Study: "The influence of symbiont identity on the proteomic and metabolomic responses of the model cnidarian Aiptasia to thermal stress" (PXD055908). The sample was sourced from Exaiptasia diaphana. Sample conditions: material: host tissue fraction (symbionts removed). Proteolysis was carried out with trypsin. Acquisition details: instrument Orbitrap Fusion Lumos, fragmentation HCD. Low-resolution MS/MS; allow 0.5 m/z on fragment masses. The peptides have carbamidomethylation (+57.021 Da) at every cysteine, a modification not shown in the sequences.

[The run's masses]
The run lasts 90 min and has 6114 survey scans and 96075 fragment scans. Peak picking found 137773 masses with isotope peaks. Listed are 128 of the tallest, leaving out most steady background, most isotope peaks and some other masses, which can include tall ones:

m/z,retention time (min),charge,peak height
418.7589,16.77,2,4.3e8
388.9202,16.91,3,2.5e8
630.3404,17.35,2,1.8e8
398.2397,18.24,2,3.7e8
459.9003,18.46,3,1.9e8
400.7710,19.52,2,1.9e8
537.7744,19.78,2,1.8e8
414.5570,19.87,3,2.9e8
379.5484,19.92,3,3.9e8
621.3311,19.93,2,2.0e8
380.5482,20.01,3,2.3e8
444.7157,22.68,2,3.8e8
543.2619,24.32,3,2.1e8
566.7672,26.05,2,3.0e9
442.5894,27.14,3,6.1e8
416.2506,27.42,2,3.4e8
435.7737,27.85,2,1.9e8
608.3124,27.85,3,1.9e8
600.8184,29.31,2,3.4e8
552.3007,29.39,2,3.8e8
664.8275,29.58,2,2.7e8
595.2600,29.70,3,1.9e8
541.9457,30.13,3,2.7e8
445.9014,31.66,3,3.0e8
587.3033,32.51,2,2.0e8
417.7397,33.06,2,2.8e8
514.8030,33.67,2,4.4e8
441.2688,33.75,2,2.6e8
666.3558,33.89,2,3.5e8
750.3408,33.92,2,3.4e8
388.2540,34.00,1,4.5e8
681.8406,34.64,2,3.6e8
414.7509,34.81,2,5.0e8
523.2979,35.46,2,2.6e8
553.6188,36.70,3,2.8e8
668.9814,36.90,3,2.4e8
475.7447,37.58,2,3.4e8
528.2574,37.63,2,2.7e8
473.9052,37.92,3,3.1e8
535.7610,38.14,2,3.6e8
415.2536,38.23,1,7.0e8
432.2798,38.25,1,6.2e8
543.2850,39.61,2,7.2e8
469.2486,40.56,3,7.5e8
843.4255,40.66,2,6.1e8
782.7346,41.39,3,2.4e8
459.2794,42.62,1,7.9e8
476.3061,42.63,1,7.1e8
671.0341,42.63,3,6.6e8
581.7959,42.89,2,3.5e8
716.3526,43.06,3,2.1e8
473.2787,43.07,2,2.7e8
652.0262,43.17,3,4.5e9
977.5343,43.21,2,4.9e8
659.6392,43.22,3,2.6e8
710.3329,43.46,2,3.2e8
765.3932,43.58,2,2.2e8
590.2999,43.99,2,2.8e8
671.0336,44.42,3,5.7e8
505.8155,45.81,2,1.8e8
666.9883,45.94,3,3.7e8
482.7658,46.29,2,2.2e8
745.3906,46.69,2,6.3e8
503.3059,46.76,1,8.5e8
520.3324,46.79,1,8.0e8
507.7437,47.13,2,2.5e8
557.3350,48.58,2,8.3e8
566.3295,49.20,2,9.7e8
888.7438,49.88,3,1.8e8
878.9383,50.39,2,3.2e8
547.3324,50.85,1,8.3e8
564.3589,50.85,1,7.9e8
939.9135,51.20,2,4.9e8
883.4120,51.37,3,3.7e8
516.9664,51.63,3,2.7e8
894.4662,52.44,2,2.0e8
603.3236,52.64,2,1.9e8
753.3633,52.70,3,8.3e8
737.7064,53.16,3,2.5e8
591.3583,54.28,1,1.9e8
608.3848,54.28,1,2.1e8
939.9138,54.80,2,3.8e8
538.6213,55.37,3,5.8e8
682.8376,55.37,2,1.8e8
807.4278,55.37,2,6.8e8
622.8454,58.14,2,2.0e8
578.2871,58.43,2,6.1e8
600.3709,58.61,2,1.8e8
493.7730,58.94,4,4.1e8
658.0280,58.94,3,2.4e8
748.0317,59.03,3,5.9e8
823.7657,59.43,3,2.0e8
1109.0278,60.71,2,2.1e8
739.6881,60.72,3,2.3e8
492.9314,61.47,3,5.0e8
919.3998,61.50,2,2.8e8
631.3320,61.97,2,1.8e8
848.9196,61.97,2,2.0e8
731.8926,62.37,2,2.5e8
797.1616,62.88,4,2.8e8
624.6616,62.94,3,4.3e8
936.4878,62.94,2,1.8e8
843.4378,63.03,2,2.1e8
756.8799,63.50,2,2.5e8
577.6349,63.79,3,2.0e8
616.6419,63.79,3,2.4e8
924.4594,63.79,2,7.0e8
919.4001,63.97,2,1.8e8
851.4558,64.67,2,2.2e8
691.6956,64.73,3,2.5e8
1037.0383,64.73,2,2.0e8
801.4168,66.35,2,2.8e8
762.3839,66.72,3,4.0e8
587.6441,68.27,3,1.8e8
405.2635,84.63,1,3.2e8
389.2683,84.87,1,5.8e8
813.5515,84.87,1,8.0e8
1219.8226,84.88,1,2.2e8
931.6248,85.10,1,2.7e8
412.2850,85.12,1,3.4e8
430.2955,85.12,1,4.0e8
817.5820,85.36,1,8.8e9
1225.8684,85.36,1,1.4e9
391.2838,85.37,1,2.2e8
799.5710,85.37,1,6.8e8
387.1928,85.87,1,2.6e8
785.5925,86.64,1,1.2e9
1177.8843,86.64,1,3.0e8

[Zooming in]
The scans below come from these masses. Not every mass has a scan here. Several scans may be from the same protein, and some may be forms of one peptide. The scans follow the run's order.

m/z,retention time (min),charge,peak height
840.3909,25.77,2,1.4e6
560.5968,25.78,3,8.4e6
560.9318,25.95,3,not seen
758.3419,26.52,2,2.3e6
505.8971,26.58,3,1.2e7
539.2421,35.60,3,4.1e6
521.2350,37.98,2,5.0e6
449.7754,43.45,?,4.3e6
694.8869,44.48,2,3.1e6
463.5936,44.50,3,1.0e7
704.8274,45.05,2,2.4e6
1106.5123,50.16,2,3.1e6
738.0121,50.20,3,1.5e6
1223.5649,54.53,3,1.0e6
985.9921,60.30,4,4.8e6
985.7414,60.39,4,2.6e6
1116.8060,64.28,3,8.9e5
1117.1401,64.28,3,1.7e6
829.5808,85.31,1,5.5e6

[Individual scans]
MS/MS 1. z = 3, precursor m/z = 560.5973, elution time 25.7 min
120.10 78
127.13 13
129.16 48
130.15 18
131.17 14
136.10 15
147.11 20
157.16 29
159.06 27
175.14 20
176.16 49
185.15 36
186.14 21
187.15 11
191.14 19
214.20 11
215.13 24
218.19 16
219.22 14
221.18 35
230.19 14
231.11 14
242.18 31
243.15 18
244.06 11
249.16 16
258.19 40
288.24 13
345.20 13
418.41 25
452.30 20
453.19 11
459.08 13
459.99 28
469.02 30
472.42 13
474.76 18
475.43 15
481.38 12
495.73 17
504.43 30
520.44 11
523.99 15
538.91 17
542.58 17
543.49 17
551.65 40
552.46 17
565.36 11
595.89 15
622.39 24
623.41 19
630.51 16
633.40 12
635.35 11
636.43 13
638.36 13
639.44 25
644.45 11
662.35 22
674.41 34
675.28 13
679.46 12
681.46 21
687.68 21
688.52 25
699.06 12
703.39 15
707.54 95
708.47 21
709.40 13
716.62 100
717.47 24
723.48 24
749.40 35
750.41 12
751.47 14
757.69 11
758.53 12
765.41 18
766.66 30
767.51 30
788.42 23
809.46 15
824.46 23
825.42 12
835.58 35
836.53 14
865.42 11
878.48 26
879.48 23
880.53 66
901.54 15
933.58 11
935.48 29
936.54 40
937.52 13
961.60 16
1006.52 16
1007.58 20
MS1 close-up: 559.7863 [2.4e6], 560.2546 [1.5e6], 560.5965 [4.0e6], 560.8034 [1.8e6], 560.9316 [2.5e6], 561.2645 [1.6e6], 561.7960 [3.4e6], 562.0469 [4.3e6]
Peaks accounted for: {"F immonium": 120.10, "Y immonium": 136.10, "y1": 175.14, "a2": 221.18, "b2-H2O": 231.11, "b2": 249.16, "y4": 452.30, "y9++": 481.38, "y10++": 538.91, "y5": 565.36, "y11++": 595.89, "y6": 622.39, "y12++": 639.44, "y14++": 716.62, "y7": 723.48, "y15++": 766.66, "y8": 824.46, "y8 isotope": 825.42, "y9": 961.60}
Proposed sequence: FTGPSNDHTTGLGYGR - 0.99

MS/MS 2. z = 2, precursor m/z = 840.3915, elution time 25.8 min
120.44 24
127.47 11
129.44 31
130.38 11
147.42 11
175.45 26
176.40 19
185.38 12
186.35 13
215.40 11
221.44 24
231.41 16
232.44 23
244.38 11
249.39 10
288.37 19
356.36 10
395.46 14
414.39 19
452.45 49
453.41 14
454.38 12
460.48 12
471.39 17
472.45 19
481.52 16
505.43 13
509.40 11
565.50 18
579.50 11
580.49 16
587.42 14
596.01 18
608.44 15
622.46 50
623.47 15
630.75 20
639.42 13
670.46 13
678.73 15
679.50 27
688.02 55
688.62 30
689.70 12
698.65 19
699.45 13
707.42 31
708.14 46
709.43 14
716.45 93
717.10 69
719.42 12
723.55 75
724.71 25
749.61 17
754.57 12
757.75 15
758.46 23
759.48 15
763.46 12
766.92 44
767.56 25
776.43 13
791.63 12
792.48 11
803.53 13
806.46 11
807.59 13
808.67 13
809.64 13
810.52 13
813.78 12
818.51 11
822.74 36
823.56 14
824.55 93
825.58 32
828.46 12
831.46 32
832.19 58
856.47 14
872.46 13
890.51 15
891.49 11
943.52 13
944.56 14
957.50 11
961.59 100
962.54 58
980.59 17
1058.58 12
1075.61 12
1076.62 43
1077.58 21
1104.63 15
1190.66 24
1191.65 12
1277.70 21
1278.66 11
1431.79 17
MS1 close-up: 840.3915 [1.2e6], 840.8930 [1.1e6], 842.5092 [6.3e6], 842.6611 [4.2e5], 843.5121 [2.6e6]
Same neutral mass as scan 1, in a different charge state and at about the same time. Recurring here: scan 1's y7, y8, y9, y9++, y11++, y12++, y14++ and y15++.
Peaks accounted for: {"y3": 395.46, "y4": 452.45, "y4 isotope": 453.41, "y9++": 481.52, "y5": 565.50, "y11++": 596.01, "y6": 622.46, "y6 isotope": 623.47, "y12++": 639.42, "y13++": 688.02, "y14++": 716.45, "b7": 719.42, "y7": 723.55, "y7 isotope": 724.71, "y15++": 766.92, "y8": 824.55, "y8 isotope": 825.58, "precursor-H2O++": 831.46, "b8": 856.47, "y9-NH3": 944.56, "b9": 957.50, "y9": 961.59, "y9 isotope": 962.54, "b10": 1058.58, "y10": 1076.62, "y10 isotope": 1077.58, "y11": 1190.66, "y11 isotope": 1191.65, "y12": 1277.70, "y12 isotope": 1278.66, "y14": 1431.79}
Proposed sequence: FTGPSNDHTTGLGYGR - 0.99

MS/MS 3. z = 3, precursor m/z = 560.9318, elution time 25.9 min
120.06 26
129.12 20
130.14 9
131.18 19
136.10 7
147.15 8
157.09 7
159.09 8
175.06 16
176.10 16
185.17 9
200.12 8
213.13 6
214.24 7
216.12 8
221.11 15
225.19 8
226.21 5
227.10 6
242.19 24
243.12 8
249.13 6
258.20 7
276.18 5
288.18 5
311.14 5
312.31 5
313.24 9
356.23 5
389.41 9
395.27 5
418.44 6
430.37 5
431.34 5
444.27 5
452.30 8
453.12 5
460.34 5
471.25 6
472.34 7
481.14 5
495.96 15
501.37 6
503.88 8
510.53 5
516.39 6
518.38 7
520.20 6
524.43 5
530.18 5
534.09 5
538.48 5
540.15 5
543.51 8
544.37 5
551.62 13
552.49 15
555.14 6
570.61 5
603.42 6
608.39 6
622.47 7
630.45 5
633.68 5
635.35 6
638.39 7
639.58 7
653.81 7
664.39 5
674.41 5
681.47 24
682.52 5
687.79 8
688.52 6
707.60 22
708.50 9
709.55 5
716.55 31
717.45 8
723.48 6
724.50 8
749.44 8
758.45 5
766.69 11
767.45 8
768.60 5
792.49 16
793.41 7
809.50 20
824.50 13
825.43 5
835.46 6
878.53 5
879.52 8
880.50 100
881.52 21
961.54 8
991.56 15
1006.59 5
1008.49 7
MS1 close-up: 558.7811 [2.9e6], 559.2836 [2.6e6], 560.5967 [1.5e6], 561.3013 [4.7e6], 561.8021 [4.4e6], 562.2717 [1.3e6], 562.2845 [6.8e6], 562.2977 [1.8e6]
Peaks accounted for: {"F immonium": 120.06, "Y immonium": 136.10, "y1": 175.06, "a2": 221.11, "b2": 249.13, "b3-H2O": 288.18, "y3": 395.27, "y4": 452.30, "y6": 622.47, "y13++": 687.79, "y14++": 716.55, "y7": 723.48, "y15++": 766.69, "y8": 824.50, "y8 isotope": 825.43, "y9": 961.54}
Proposed sequence: FTGPSNDHTTGLGYGR selected as M+1 - 0.99

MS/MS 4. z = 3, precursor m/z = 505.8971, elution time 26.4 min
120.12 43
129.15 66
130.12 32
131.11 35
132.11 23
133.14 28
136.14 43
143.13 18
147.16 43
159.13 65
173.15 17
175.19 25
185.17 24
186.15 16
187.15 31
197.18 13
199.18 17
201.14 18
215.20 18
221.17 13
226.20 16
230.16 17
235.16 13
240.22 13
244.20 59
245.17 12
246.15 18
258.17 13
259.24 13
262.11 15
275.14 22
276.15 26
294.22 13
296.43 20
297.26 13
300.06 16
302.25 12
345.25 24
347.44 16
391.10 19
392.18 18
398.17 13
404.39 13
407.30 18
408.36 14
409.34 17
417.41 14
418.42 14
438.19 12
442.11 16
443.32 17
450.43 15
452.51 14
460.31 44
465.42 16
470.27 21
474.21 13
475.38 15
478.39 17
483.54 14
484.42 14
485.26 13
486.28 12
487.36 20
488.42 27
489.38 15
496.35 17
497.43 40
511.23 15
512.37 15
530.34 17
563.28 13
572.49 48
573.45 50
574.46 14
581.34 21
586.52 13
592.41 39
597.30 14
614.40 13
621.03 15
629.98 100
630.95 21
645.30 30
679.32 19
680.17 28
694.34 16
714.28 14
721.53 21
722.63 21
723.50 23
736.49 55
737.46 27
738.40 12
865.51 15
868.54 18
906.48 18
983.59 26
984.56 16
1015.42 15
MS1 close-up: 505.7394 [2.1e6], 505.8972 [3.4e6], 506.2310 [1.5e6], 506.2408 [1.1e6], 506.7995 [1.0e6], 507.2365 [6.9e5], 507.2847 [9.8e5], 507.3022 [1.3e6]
Peaks accounted for: {"F immonium": 120.12, "y1-H2O": 129.15, "a2": 131.11, "Y immonium": 136.14, "y1": 147.16, "b2": 159.13, "b4++": 187.15, "y2-H2O": 226.20, "a3": 230.16, "b3-H2O": 240.22, "y2": 244.20, "b3": 258.17, "b7++": 398.17, "y3": 407.30, "y9++": 572.49, "y5": 592.41, "y10++": 629.98, "y11++": 679.32, "y7": 868.54, "y8": 983.59, "y8 isotope": 984.56}
Proposed sequence: ASVDCDFEGKYPK - 0.99

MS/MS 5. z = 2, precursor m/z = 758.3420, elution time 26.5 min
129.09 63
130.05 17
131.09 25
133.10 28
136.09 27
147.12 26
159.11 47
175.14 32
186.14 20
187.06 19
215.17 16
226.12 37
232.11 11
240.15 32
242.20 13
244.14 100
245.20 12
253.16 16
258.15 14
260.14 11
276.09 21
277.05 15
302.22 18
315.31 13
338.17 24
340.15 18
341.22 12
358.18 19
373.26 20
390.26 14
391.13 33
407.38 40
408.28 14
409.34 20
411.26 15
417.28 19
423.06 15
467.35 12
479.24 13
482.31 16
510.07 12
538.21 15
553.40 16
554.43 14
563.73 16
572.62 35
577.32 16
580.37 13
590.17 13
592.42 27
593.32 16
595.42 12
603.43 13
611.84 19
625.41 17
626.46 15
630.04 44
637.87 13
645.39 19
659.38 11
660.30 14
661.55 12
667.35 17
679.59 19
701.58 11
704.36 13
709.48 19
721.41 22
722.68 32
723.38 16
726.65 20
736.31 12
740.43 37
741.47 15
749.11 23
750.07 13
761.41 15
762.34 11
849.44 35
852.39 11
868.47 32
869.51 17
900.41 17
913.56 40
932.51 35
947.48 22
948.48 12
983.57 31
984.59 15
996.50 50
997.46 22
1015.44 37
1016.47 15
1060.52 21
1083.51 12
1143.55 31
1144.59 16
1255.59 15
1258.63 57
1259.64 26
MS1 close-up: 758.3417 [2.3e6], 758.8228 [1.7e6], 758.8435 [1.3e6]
Same neutral mass as scan 4, at another charge and at about the same time. Recurring here: scan 4's y2, y3, y5, y7, y8, y9++, y10++ and y11++.
Peaks accounted for: {"y1-H2O": 129.09, "a2": 131.09, "Y immonium": 136.09, "y1": 147.12, "b2": 159.11, "y2-H2O": 226.12, "b3-H2O": 240.15, "y2": 244.14, "b3": 258.15, "b4": 373.26, "y3-NH3": 390.26, "y3": 407.38, "y3 isotope": 408.28, "y9++": 572.62, "y5": 592.42, "y10++": 630.04, "y11++": 679.59, "y6-NH3": 704.36, "y6": 721.41, "y7": 868.47, "y7 isotope": 869.51, "y8": 983.57, "y8 isotope": 984.59, "y9": 1143.55, "y9 isotope": 1144.59, "y10": 1258.63, "y10 isotope": 1259.64}
Proposed sequence: ASVDCDFEGKYPK - 0.99

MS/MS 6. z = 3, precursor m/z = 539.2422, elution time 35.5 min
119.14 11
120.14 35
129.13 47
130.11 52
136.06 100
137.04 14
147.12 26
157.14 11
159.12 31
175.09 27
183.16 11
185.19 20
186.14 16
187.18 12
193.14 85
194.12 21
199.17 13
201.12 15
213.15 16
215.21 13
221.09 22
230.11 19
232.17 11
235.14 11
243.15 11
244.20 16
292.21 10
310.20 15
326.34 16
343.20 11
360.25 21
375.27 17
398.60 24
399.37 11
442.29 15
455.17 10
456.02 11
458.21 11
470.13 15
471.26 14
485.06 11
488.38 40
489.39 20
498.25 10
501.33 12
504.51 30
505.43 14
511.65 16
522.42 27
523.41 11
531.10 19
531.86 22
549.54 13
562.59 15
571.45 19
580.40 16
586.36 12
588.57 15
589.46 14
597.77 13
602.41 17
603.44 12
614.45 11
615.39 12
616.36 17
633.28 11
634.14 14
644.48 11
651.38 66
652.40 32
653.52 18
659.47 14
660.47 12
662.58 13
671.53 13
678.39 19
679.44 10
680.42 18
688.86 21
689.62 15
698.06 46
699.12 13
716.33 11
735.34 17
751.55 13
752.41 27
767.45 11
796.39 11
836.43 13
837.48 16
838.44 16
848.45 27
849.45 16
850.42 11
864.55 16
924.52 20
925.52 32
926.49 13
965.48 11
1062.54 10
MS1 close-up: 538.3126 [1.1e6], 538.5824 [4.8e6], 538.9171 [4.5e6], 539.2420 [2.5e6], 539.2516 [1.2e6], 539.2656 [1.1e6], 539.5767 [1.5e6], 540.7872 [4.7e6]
Peaks accounted for: {"F immonium": 120.14, "Y immonium": 136.06, "y1-H2O": 157.14, "W immonium": 159.12, "y1": 175.09, "y2": 232.17, "y3-NH3": 343.20, "y3": 360.25, "y4": 488.38, "y5": 651.38, "y5 isotope": 652.40, "b6": 678.39, "b6 isotope": 679.44, "y6": 752.41, "b8": 965.48}
Proposed sequence: GKDDFDWTYQQGR - 0.98

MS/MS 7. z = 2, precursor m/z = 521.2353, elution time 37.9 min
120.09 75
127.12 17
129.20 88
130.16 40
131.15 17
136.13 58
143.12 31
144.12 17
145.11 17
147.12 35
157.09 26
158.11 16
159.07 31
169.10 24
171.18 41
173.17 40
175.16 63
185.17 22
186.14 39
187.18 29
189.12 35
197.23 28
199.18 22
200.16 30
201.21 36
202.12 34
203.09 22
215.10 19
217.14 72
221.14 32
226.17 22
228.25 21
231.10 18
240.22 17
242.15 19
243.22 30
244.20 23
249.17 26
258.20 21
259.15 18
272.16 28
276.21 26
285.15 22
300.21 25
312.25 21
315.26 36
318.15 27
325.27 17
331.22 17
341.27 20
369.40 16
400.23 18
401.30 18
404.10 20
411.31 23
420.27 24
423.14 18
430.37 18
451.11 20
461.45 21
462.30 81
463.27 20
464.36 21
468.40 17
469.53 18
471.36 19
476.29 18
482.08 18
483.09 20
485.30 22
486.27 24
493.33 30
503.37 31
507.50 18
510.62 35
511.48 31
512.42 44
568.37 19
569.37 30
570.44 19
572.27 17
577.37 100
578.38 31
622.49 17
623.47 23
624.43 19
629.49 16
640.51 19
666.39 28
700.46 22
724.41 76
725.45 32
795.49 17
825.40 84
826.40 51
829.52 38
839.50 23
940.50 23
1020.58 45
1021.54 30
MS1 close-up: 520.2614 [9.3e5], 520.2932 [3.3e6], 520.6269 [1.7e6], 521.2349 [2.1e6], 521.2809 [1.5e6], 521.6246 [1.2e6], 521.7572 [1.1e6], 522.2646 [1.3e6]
Peaks accounted for: {"F immonium": 120.09, "W immonium": 159.07, "y1": 175.16, "a2": 189.12, "b2-H2O": 199.18, "b2": 217.14, "y2-H2O": 258.20, "y2": 276.21, "b3-H2O": 300.21, "b3": 318.15, "y3": 462.30, "y3 isotope": 463.27, "precursor-H2O++": 512.42, "y4": 577.37, "y4 isotope": 578.38, "y5": 724.41, "y5 isotope": 725.45, "y6": 825.40, "y6 isotope": 826.40, "y7": 940.50}
Proposed sequence: TDTFDWTR - 0.99

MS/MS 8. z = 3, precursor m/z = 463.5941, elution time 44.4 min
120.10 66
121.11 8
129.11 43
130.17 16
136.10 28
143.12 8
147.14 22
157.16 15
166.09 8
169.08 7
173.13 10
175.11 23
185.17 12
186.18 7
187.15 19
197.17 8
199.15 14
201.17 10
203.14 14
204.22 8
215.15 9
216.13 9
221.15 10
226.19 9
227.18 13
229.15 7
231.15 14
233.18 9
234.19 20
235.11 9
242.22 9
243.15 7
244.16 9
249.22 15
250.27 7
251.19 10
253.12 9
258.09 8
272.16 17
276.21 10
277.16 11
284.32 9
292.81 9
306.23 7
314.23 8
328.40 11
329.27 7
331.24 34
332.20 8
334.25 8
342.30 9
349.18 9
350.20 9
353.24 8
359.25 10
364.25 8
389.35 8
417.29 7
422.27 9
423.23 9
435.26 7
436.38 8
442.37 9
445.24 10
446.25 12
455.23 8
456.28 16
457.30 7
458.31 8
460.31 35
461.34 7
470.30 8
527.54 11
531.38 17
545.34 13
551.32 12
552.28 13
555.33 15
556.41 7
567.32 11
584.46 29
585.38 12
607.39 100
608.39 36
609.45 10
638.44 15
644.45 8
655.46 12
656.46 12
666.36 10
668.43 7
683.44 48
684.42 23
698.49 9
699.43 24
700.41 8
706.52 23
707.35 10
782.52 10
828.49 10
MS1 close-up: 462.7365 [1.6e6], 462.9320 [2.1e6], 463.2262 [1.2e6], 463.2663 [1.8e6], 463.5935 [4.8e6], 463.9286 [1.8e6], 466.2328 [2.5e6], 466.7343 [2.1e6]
Peaks accounted for: {"F immonium": 120.10, "y1-H2O": 157.16, "y3++": 166.09, "y1": 175.11, "b2": 226.19, "b3-NH3": 306.23, "y3-NH3": 314.23, "y3": 331.24, "b6++": 342.30, "y4": 460.31, "y4 isotope": 461.34, "b4": 470.30, "b5-NH3": 567.32, "b5": 584.46, "b5 isotope": 585.38, "y5": 607.39, "y5 isotope": 608.39, "b6": 683.44, "b6 isotope": 684.42, "y6": 706.52, "y6 isotope": 707.35, "b7": 782.52}
Proposed sequence: KPPFNVVFEGVR - 0.99

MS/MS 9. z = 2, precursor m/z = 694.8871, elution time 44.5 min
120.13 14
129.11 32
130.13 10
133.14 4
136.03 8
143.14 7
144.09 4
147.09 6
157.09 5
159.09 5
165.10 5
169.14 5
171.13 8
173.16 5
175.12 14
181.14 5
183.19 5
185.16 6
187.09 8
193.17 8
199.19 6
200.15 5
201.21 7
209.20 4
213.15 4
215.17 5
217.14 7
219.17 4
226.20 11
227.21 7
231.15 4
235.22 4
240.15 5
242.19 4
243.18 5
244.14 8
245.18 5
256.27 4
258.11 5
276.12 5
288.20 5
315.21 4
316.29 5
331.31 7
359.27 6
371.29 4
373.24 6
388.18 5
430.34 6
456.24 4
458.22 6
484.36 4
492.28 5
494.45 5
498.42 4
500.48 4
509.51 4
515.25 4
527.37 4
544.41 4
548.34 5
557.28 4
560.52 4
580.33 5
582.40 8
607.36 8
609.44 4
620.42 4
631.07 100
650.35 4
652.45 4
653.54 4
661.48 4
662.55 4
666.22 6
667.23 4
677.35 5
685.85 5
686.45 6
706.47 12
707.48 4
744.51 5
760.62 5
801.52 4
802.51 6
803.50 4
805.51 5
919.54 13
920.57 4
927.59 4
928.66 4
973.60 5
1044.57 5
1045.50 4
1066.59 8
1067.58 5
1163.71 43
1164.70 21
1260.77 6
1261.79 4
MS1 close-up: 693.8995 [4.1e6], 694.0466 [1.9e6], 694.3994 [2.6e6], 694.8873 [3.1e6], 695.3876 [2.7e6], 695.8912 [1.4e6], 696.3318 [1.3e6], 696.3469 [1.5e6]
The same neutral mass as scan 8, at another charge and at about the same time. Shared peaks include scan 8's b2, y1, y3, y5 and y6.
Peaks accounted for: {"F immonium": 120.13, "y1": 175.12, "b2-NH3": 209.20, "b2": 226.20, "y3": 331.31, "y10++": 582.40, "y5": 607.36, "y11++": 631.07, "y6": 706.47, "y6 isotope": 707.48, "y7": 805.51, "y8": 919.54, "y8 isotope": 920.57, "y9": 1066.59, "y9 isotope": 1067.58, "y10": 1163.71, "y10 isotope": 1164.70, "y11": 1260.77, "y11 isotope": 1261.79}
Proposed sequence: KPPFNVVFEGVR - 0.99

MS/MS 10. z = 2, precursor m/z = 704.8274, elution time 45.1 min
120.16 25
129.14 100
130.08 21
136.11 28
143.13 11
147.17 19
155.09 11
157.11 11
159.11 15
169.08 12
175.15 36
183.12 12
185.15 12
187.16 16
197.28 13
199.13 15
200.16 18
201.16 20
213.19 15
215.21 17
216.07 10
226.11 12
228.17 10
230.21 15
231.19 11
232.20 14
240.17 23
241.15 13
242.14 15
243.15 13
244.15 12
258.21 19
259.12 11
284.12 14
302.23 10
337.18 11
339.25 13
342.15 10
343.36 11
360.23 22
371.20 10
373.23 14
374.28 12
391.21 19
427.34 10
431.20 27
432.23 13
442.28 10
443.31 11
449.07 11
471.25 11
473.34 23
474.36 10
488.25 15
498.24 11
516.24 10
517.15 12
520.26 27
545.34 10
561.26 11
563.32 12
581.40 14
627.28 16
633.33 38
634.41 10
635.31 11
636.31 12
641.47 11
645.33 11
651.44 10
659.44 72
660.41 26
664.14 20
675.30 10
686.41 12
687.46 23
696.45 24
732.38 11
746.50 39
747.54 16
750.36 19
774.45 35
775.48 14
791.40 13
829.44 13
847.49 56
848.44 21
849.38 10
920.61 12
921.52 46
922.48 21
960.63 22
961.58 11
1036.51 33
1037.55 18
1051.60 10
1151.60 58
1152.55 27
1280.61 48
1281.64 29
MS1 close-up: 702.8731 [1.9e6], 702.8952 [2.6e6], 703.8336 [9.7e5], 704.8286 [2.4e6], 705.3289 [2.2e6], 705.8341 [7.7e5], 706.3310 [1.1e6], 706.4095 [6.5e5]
Peaks accounted for: {"F immonium": 120.16, "W immonium": 159.11, "y1": 175.15, "y2-NH3": 215.21, "a2": 230.21, "y2": 232.20, "b2-H2O": 240.17, "b2": 258.21, "y3": 360.23, "b3": 373.23, "b4-NH3": 471.25, "y4": 473.34, "b4": 488.25, "b5": 635.31, "y5": 659.44, "y5 isotope": 660.41, "b6-H2O": 732.38, "b6": 750.36, "y6": 774.45, "y6 isotope": 775.48, "y7": 921.52, "y7 isotope": 922.48, "y8": 1036.51, "y8 isotope": 1037.55, "y9": 1151.60, "y9 isotope": 1152.55, "y10": 1280.61, "y10 isotope": 1281.64}
Proposed sequence: KEDDFDWLQGR - 0.99

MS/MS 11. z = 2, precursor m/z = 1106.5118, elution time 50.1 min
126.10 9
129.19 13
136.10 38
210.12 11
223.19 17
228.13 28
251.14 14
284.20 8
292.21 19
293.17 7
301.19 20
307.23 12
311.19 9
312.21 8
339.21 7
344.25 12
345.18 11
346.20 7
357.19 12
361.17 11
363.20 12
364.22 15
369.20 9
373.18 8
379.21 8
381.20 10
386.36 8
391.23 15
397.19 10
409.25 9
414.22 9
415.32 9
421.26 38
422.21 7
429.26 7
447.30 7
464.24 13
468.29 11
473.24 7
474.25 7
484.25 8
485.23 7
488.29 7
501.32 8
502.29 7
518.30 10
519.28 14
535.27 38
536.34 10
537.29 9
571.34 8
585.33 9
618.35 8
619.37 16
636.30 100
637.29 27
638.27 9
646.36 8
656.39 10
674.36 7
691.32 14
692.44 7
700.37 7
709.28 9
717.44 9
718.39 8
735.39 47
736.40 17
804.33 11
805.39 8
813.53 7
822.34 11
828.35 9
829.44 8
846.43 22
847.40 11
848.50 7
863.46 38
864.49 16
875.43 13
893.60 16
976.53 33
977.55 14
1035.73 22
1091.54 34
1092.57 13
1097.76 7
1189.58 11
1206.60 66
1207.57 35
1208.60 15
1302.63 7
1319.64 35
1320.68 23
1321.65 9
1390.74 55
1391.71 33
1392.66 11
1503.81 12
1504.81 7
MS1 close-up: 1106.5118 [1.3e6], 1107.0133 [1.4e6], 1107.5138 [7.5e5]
Peaks accounted for: {"y1-H2O": 129.19, "Y immonium": 136.10, "b3-H2O": 228.13, "y2": 307.23, "y3": 364.22, "a4": 381.20, "b4-H2O": 391.23, "b4": 409.25, "y4": 421.26, "y4 isotope": 422.21, "y5-NH3": 518.30, "b5-H2O": 519.28, "y5": 535.27, "y5 isotope": 536.34, "b5": 537.29, "y6-H2O": 618.35, "y6": 636.30, "y6 isotope": 637.29, "b7-H2O": 691.32, "b7": 709.28, "y7-H2O": 717.44, "y7": 735.39, "y7 isotope": 736.40, "b8-H2O": 804.33, "b8": 822.34, "y8-NH3": 846.43, "y8-NH3 isotope": 847.40, "y8": 863.46, "y8 isotope": 864.49, "b9-H2O": 875.43, "y17-H2O++ or b9": 893.60, "y9": 976.53, "y9 isotope": 977.55, "y10": 1091.54, "y10 isotope": 1092.57, "precursor-H2O++": 1097.76, "y11-NH3": 1189.58, "y11": 1206.60, "y11 isotope": 1207.57, "y12-NH3": 1302.63, "y12": 1319.64, "y12 isotope": 1320.68, "y13": 1390.74, "y13 isotope": 1391.71, "y14": 1503.81, "y14 isotope": 1504.81}
Proposed sequence: GTSYQGDIAIDDIQVTNGGCK - 0.99

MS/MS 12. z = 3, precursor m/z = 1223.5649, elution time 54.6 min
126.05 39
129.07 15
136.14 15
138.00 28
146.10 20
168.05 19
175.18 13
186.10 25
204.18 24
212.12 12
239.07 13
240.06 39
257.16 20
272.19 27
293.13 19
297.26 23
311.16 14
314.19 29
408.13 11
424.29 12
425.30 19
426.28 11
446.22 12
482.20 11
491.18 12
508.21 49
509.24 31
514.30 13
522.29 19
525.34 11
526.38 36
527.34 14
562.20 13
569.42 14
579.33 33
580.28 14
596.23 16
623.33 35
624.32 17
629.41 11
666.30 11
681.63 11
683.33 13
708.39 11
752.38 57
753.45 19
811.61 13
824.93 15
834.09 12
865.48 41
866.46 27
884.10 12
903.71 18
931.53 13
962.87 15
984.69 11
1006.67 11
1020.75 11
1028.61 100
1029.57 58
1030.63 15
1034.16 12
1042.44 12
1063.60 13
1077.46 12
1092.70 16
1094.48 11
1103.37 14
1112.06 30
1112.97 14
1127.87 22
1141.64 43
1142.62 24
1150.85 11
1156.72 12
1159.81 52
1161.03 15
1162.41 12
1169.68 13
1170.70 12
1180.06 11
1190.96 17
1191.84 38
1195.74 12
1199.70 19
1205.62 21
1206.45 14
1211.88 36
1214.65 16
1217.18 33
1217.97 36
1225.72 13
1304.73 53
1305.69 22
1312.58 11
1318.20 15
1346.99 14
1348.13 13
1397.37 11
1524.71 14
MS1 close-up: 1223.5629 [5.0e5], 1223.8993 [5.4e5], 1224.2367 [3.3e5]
Peaks accounted for: {"Y immonium": 136.14, "y1": 175.18, "b2": 257.16, "y2": 272.19, "b3": 314.19, "y4": 522.29, "y5": 623.33, "y5 isotope": 624.32, "b7-H2O": 683.33, "y6": 752.38, "y6 isotope": 753.45, "y7": 865.48, "y7 isotope": 866.46, "b18-H2O++": 884.10, "b21-H2O++": 1006.67, "y8": 1028.61, "y8 isotope": 1029.57, "b22-H2O++": 1063.60, "y19++": 1112.06, "y9": 1141.64, "y9 isotope": 1142.62, "y20++": 1169.68, "y10": 1304.73, "y10 isotope": 1305.69, "y23++": 1318.20, "y24++": 1346.99, "y25++": 1397.37, "y12": 1524.71}
Proposed sequence: QQGQTASSSTGPSIDHTTGTSNGYYIYIETSYPR selected as M+1 - 0.99

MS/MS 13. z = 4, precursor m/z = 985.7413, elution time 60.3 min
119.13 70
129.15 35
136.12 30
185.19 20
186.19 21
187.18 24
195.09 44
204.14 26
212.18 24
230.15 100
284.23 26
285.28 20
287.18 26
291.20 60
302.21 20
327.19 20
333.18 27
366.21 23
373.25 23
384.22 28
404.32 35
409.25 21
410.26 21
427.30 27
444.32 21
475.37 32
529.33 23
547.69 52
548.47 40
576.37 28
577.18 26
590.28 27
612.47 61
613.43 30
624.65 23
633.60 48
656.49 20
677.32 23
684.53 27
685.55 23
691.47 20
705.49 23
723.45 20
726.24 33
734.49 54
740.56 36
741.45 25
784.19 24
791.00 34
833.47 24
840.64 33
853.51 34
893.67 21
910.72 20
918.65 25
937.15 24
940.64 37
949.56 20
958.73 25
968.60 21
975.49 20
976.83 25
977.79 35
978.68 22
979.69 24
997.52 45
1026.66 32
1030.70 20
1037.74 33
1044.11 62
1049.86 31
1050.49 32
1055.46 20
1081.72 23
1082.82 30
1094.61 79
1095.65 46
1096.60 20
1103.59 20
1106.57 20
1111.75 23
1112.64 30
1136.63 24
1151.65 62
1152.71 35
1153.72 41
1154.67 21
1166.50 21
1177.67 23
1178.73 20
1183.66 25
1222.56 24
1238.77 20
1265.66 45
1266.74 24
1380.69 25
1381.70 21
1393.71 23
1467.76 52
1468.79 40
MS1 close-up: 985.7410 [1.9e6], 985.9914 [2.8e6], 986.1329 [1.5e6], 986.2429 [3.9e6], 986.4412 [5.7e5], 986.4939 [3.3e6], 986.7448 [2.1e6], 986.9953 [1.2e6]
Peaks accounted for: {"y1-H2O": 129.15, "Y immonium": 136.12, "y2-H2O": 186.19, "y2-NH3": 187.18, "y2": 204.14, "b2-H2O": 212.18, "b2": 230.15, "b3": 287.18, "y3": 291.20, "b4-NH3": 327.19, "y4": 404.32, "y8++ or b5-H2O": 427.30, "y5": 475.37, "y12++": 576.37, "b6-H2O": 590.28, "y6": 612.47, "y6 isotope": 613.43, "y13++": 633.60, "b7-H2O": 677.32, "y7-NH3": 723.45, "y15++": 734.49, "y7": 740.56, "y16++": 791.00, "b9-H2O": 833.47, "y17++": 840.64, "y8": 853.51, "y19++": 918.65, "y9": 940.64, "y10": 997.52, "y31+++": 1049.86, "b21++": 1081.72, "y11": 1094.61, "y11 isotope": 1095.65, "b12": 1106.57, "y12": 1151.65, "y12 isotope": 1152.71, "y23++": 1153.72, "y13": 1265.66, "y13 isotope": 1266.74, "y14": 1380.69, "y14 isotope": 1381.70, "y15": 1467.76, "y15 isotope": 1468.79}
Proposed sequence: TQGGTYSVGTGPIYDHTIQQGVVLSDNGPGSLQHALSGK - 0.99

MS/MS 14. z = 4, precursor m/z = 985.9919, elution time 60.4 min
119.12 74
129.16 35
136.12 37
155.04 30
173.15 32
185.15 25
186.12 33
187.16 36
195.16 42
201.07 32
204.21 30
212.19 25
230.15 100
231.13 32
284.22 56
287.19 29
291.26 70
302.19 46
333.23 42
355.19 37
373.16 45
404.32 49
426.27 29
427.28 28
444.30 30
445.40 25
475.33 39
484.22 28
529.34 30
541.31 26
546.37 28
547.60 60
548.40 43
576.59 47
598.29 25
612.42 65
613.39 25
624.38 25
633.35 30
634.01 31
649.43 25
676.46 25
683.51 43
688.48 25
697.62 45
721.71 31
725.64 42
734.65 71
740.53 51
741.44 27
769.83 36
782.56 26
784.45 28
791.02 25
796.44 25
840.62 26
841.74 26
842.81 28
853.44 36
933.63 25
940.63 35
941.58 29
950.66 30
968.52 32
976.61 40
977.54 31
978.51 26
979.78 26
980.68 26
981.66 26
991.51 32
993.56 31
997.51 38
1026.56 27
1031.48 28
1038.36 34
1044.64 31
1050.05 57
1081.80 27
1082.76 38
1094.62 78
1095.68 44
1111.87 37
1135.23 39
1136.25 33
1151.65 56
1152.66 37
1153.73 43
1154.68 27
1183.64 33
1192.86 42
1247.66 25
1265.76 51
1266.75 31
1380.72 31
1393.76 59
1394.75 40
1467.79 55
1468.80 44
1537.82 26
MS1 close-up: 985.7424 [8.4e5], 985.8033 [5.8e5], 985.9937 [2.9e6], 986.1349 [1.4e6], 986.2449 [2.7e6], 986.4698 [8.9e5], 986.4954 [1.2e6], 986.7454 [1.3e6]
Peaks accounted for: {"y1-H2O": 129.16, "Y immonium": 136.12, "y2": 204.21, "b2-H2O": 212.19, "b2": 230.15, "b3": 287.19, "y3": 291.26, "y4": 404.32, "b9++": 426.27, "y5": 475.33, "y6": 612.42, "y6 isotope": 613.39, "y13++": 633.35, "y7": 740.53, "y7 isotope": 741.44, "y16++": 791.02, "y17++": 840.62, "y8": 853.44, "y9": 940.63, "y10": 997.51, "b21++": 1081.80, "y32+++": 1082.76, "y11": 1094.62, "y11 isotope": 1095.68, "y33+++": 1111.87, "y12": 1151.65, "y12 isotope": 1152.66, "y23++": 1153.73, "y13-H2O": 1247.66, "y13": 1265.76, "y13 isotope": 1266.75, "y14": 1380.72, "y15": 1467.79, "y15 isotope": 1468.80}
Proposed sequence: TQGGTYSVGTGPIYDHTIQQGVVLSDNGPGSLQHALSGK selected as M+1 - 0.99

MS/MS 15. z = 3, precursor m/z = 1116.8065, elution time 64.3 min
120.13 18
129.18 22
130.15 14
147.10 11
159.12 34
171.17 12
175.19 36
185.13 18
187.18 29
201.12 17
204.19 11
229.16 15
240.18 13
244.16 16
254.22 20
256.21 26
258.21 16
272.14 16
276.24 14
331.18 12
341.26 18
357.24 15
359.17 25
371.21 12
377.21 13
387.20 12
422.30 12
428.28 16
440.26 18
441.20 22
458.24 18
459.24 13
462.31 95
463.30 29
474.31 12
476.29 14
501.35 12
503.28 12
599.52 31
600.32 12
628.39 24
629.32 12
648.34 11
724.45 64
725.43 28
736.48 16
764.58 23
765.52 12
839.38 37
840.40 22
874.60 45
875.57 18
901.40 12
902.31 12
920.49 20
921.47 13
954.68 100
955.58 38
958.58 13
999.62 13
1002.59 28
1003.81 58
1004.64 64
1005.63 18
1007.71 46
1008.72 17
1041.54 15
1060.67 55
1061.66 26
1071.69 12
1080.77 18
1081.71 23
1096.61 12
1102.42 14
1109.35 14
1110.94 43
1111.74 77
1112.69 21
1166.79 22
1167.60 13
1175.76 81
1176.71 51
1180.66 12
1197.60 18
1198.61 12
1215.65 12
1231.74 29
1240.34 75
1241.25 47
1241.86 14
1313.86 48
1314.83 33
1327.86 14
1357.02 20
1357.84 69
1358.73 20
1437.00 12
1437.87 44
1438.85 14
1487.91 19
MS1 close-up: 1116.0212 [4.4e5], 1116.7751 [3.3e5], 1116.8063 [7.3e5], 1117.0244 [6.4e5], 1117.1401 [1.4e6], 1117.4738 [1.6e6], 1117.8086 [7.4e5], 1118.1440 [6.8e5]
Peaks accounted for: {"F immonium": 120.13, "W immonium": 159.12, "y1": 175.19, "b2": 187.18, "b3-H2O": 256.21, "y2-H2O": 258.21, "y2": 276.24, "b4-H2O": 357.24, "b5-H2O": 458.24, "y3": 462.31, "y3 isotope": 463.30, "b5": 476.29, "y9++": 599.52, "y5": 724.45, "y5 isotope": 725.43, "y12++": 764.58, "y6": 839.38, "y6 isotope": 840.40, "y14++": 874.60, "y15++": 954.68, "b9": 999.62, "y16++": 1003.81, "y8": 1041.54, "y17++": 1060.67, "y19++": 1175.76, "y9": 1197.60, "y9 isotope": 1198.61, "y20++": 1240.34, "y21++": 1313.86, "y24++": 1487.91}
Proposed sequence: VSSTTCSFEETLVCGYTNDRSDDFDWTR - 0.99

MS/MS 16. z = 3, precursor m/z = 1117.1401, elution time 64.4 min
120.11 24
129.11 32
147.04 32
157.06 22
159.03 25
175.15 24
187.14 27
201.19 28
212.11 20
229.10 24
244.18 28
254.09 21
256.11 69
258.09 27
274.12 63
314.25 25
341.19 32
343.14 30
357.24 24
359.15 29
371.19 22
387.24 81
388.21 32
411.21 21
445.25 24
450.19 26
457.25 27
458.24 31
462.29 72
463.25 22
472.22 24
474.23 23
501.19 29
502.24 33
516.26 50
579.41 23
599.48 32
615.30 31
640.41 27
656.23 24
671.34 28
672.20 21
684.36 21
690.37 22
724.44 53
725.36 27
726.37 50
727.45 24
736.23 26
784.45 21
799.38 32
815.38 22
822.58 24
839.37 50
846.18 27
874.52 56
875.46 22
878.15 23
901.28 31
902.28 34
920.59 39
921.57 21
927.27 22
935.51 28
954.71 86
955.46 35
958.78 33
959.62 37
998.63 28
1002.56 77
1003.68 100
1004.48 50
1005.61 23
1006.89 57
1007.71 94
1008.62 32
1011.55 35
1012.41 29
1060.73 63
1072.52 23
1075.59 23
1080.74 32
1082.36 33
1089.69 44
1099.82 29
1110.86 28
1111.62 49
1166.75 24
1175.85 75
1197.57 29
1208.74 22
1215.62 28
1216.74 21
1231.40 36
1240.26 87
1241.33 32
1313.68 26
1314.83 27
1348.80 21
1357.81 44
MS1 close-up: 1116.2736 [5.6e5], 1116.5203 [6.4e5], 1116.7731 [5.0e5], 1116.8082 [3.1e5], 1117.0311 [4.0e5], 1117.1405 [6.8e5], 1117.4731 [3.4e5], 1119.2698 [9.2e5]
Peaks accounted for: {"F immonium": 120.11, "y1-H2O": 157.06, "W immonium": 159.03, "y1": 175.15, "b2": 187.14, "y2-H2O": 258.09, "b3": 274.12, "b4-H2O": 357.24, "y3-NH3": 445.25, "y3": 462.29, "y3 isotope": 463.25, "y9++": 599.48, "y5": 724.44, "y5 isotope": 725.36, "y6": 839.37, "y13++": 846.18, "y14++": 874.52, "y15++": 954.71, "y23+++": 958.78, "y17++": 1060.73, "y19++": 1175.85, "y9": 1197.57, "y20++": 1240.26}
Proposed sequence: VSSTTCSFEETLVCGYTNDRSDDFDWTR selected as M+1 - 0.95

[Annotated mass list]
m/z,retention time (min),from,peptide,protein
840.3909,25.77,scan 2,FTGPSNDHTTGLGYGR,MAM domain-containing protein (A0A913XHK4)
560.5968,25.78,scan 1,FTGPSNDHTTGLGYGR,MAM domain-containing protein (A0A913XHK4)
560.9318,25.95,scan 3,FTGPSNDHTTGLGYGR selected as M+1,MAM domain-containing protein (A0A913XHK4)
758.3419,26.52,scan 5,ASVDCDFEGKYPK,MAM domain-containing protein (A0A913XHK4)
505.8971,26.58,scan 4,ASVDCDFEGKYPK,MAM domain-containing protein (A0A913XHK4)
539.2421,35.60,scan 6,GKDDFDWTYQQGR,MAM domain-containing protein (A0A913XHK4)
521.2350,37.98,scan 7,TDTFDWTR,MAM domain-containing protein (A0A913XHK4)
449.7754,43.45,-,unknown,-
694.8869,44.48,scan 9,KPPFNVVFEGVR,MAM domain-containing protein (A0A913XHK4)
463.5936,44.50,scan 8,KPPFNVVFEGVR,MAM domain-containing protein (A0A913XHK4)
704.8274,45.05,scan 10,KEDDFDWLQGR,MAM domain-containing protein (A0A913XHK4)
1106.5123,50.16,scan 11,GTSYQGDIAIDDIQVTNGGCK,MAM domain-containing protein (A0A913XHK4)
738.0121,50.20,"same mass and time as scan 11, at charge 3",GTSYQGDIAIDDIQVTNGGCK,MAM domain-containing protein (A0A913XHK4)
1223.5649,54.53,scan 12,QQGQTASSSTGPSIDHTTGTSNGYYIYIETSYPR selected as M+1,MAM domain-containing protein (A0A913XHK4)
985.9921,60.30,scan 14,TQGGTYSVGTGPIYDHTIQQGVVLSDNGPGSLQHALSGK selected as M+1,MAM domain-containing protein (A0A913XHK4)
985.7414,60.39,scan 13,TQGGTYSVGTGPIYDHTIQQGVVLSDNGPGSLQHALSGK,MAM domain-containing protein (A0A913XHK4)
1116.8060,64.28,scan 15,VSSTTCSFEETLVCGYTNDRSDDFDWTR,MAM domain-containing protein (A0A913XHK4)
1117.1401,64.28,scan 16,VSSTTCSFEETLVCGYTNDRSDDFDWTR selected as M+1,MAM domain-containing protein (A0A913XHK4)
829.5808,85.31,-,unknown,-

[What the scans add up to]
- Scans 1, 2, 3, 4, 5, 6, 7, 8, 9, 10, 11, 12, 13, 14, 15 and 16: 10 peptides of MAM domain-containing protein (A0A913XHK4). These scans cover residues 43-84, 190-217, 372-382, 580-618, 822-867, 876-888 and 1059-1074 of its 1782 residues.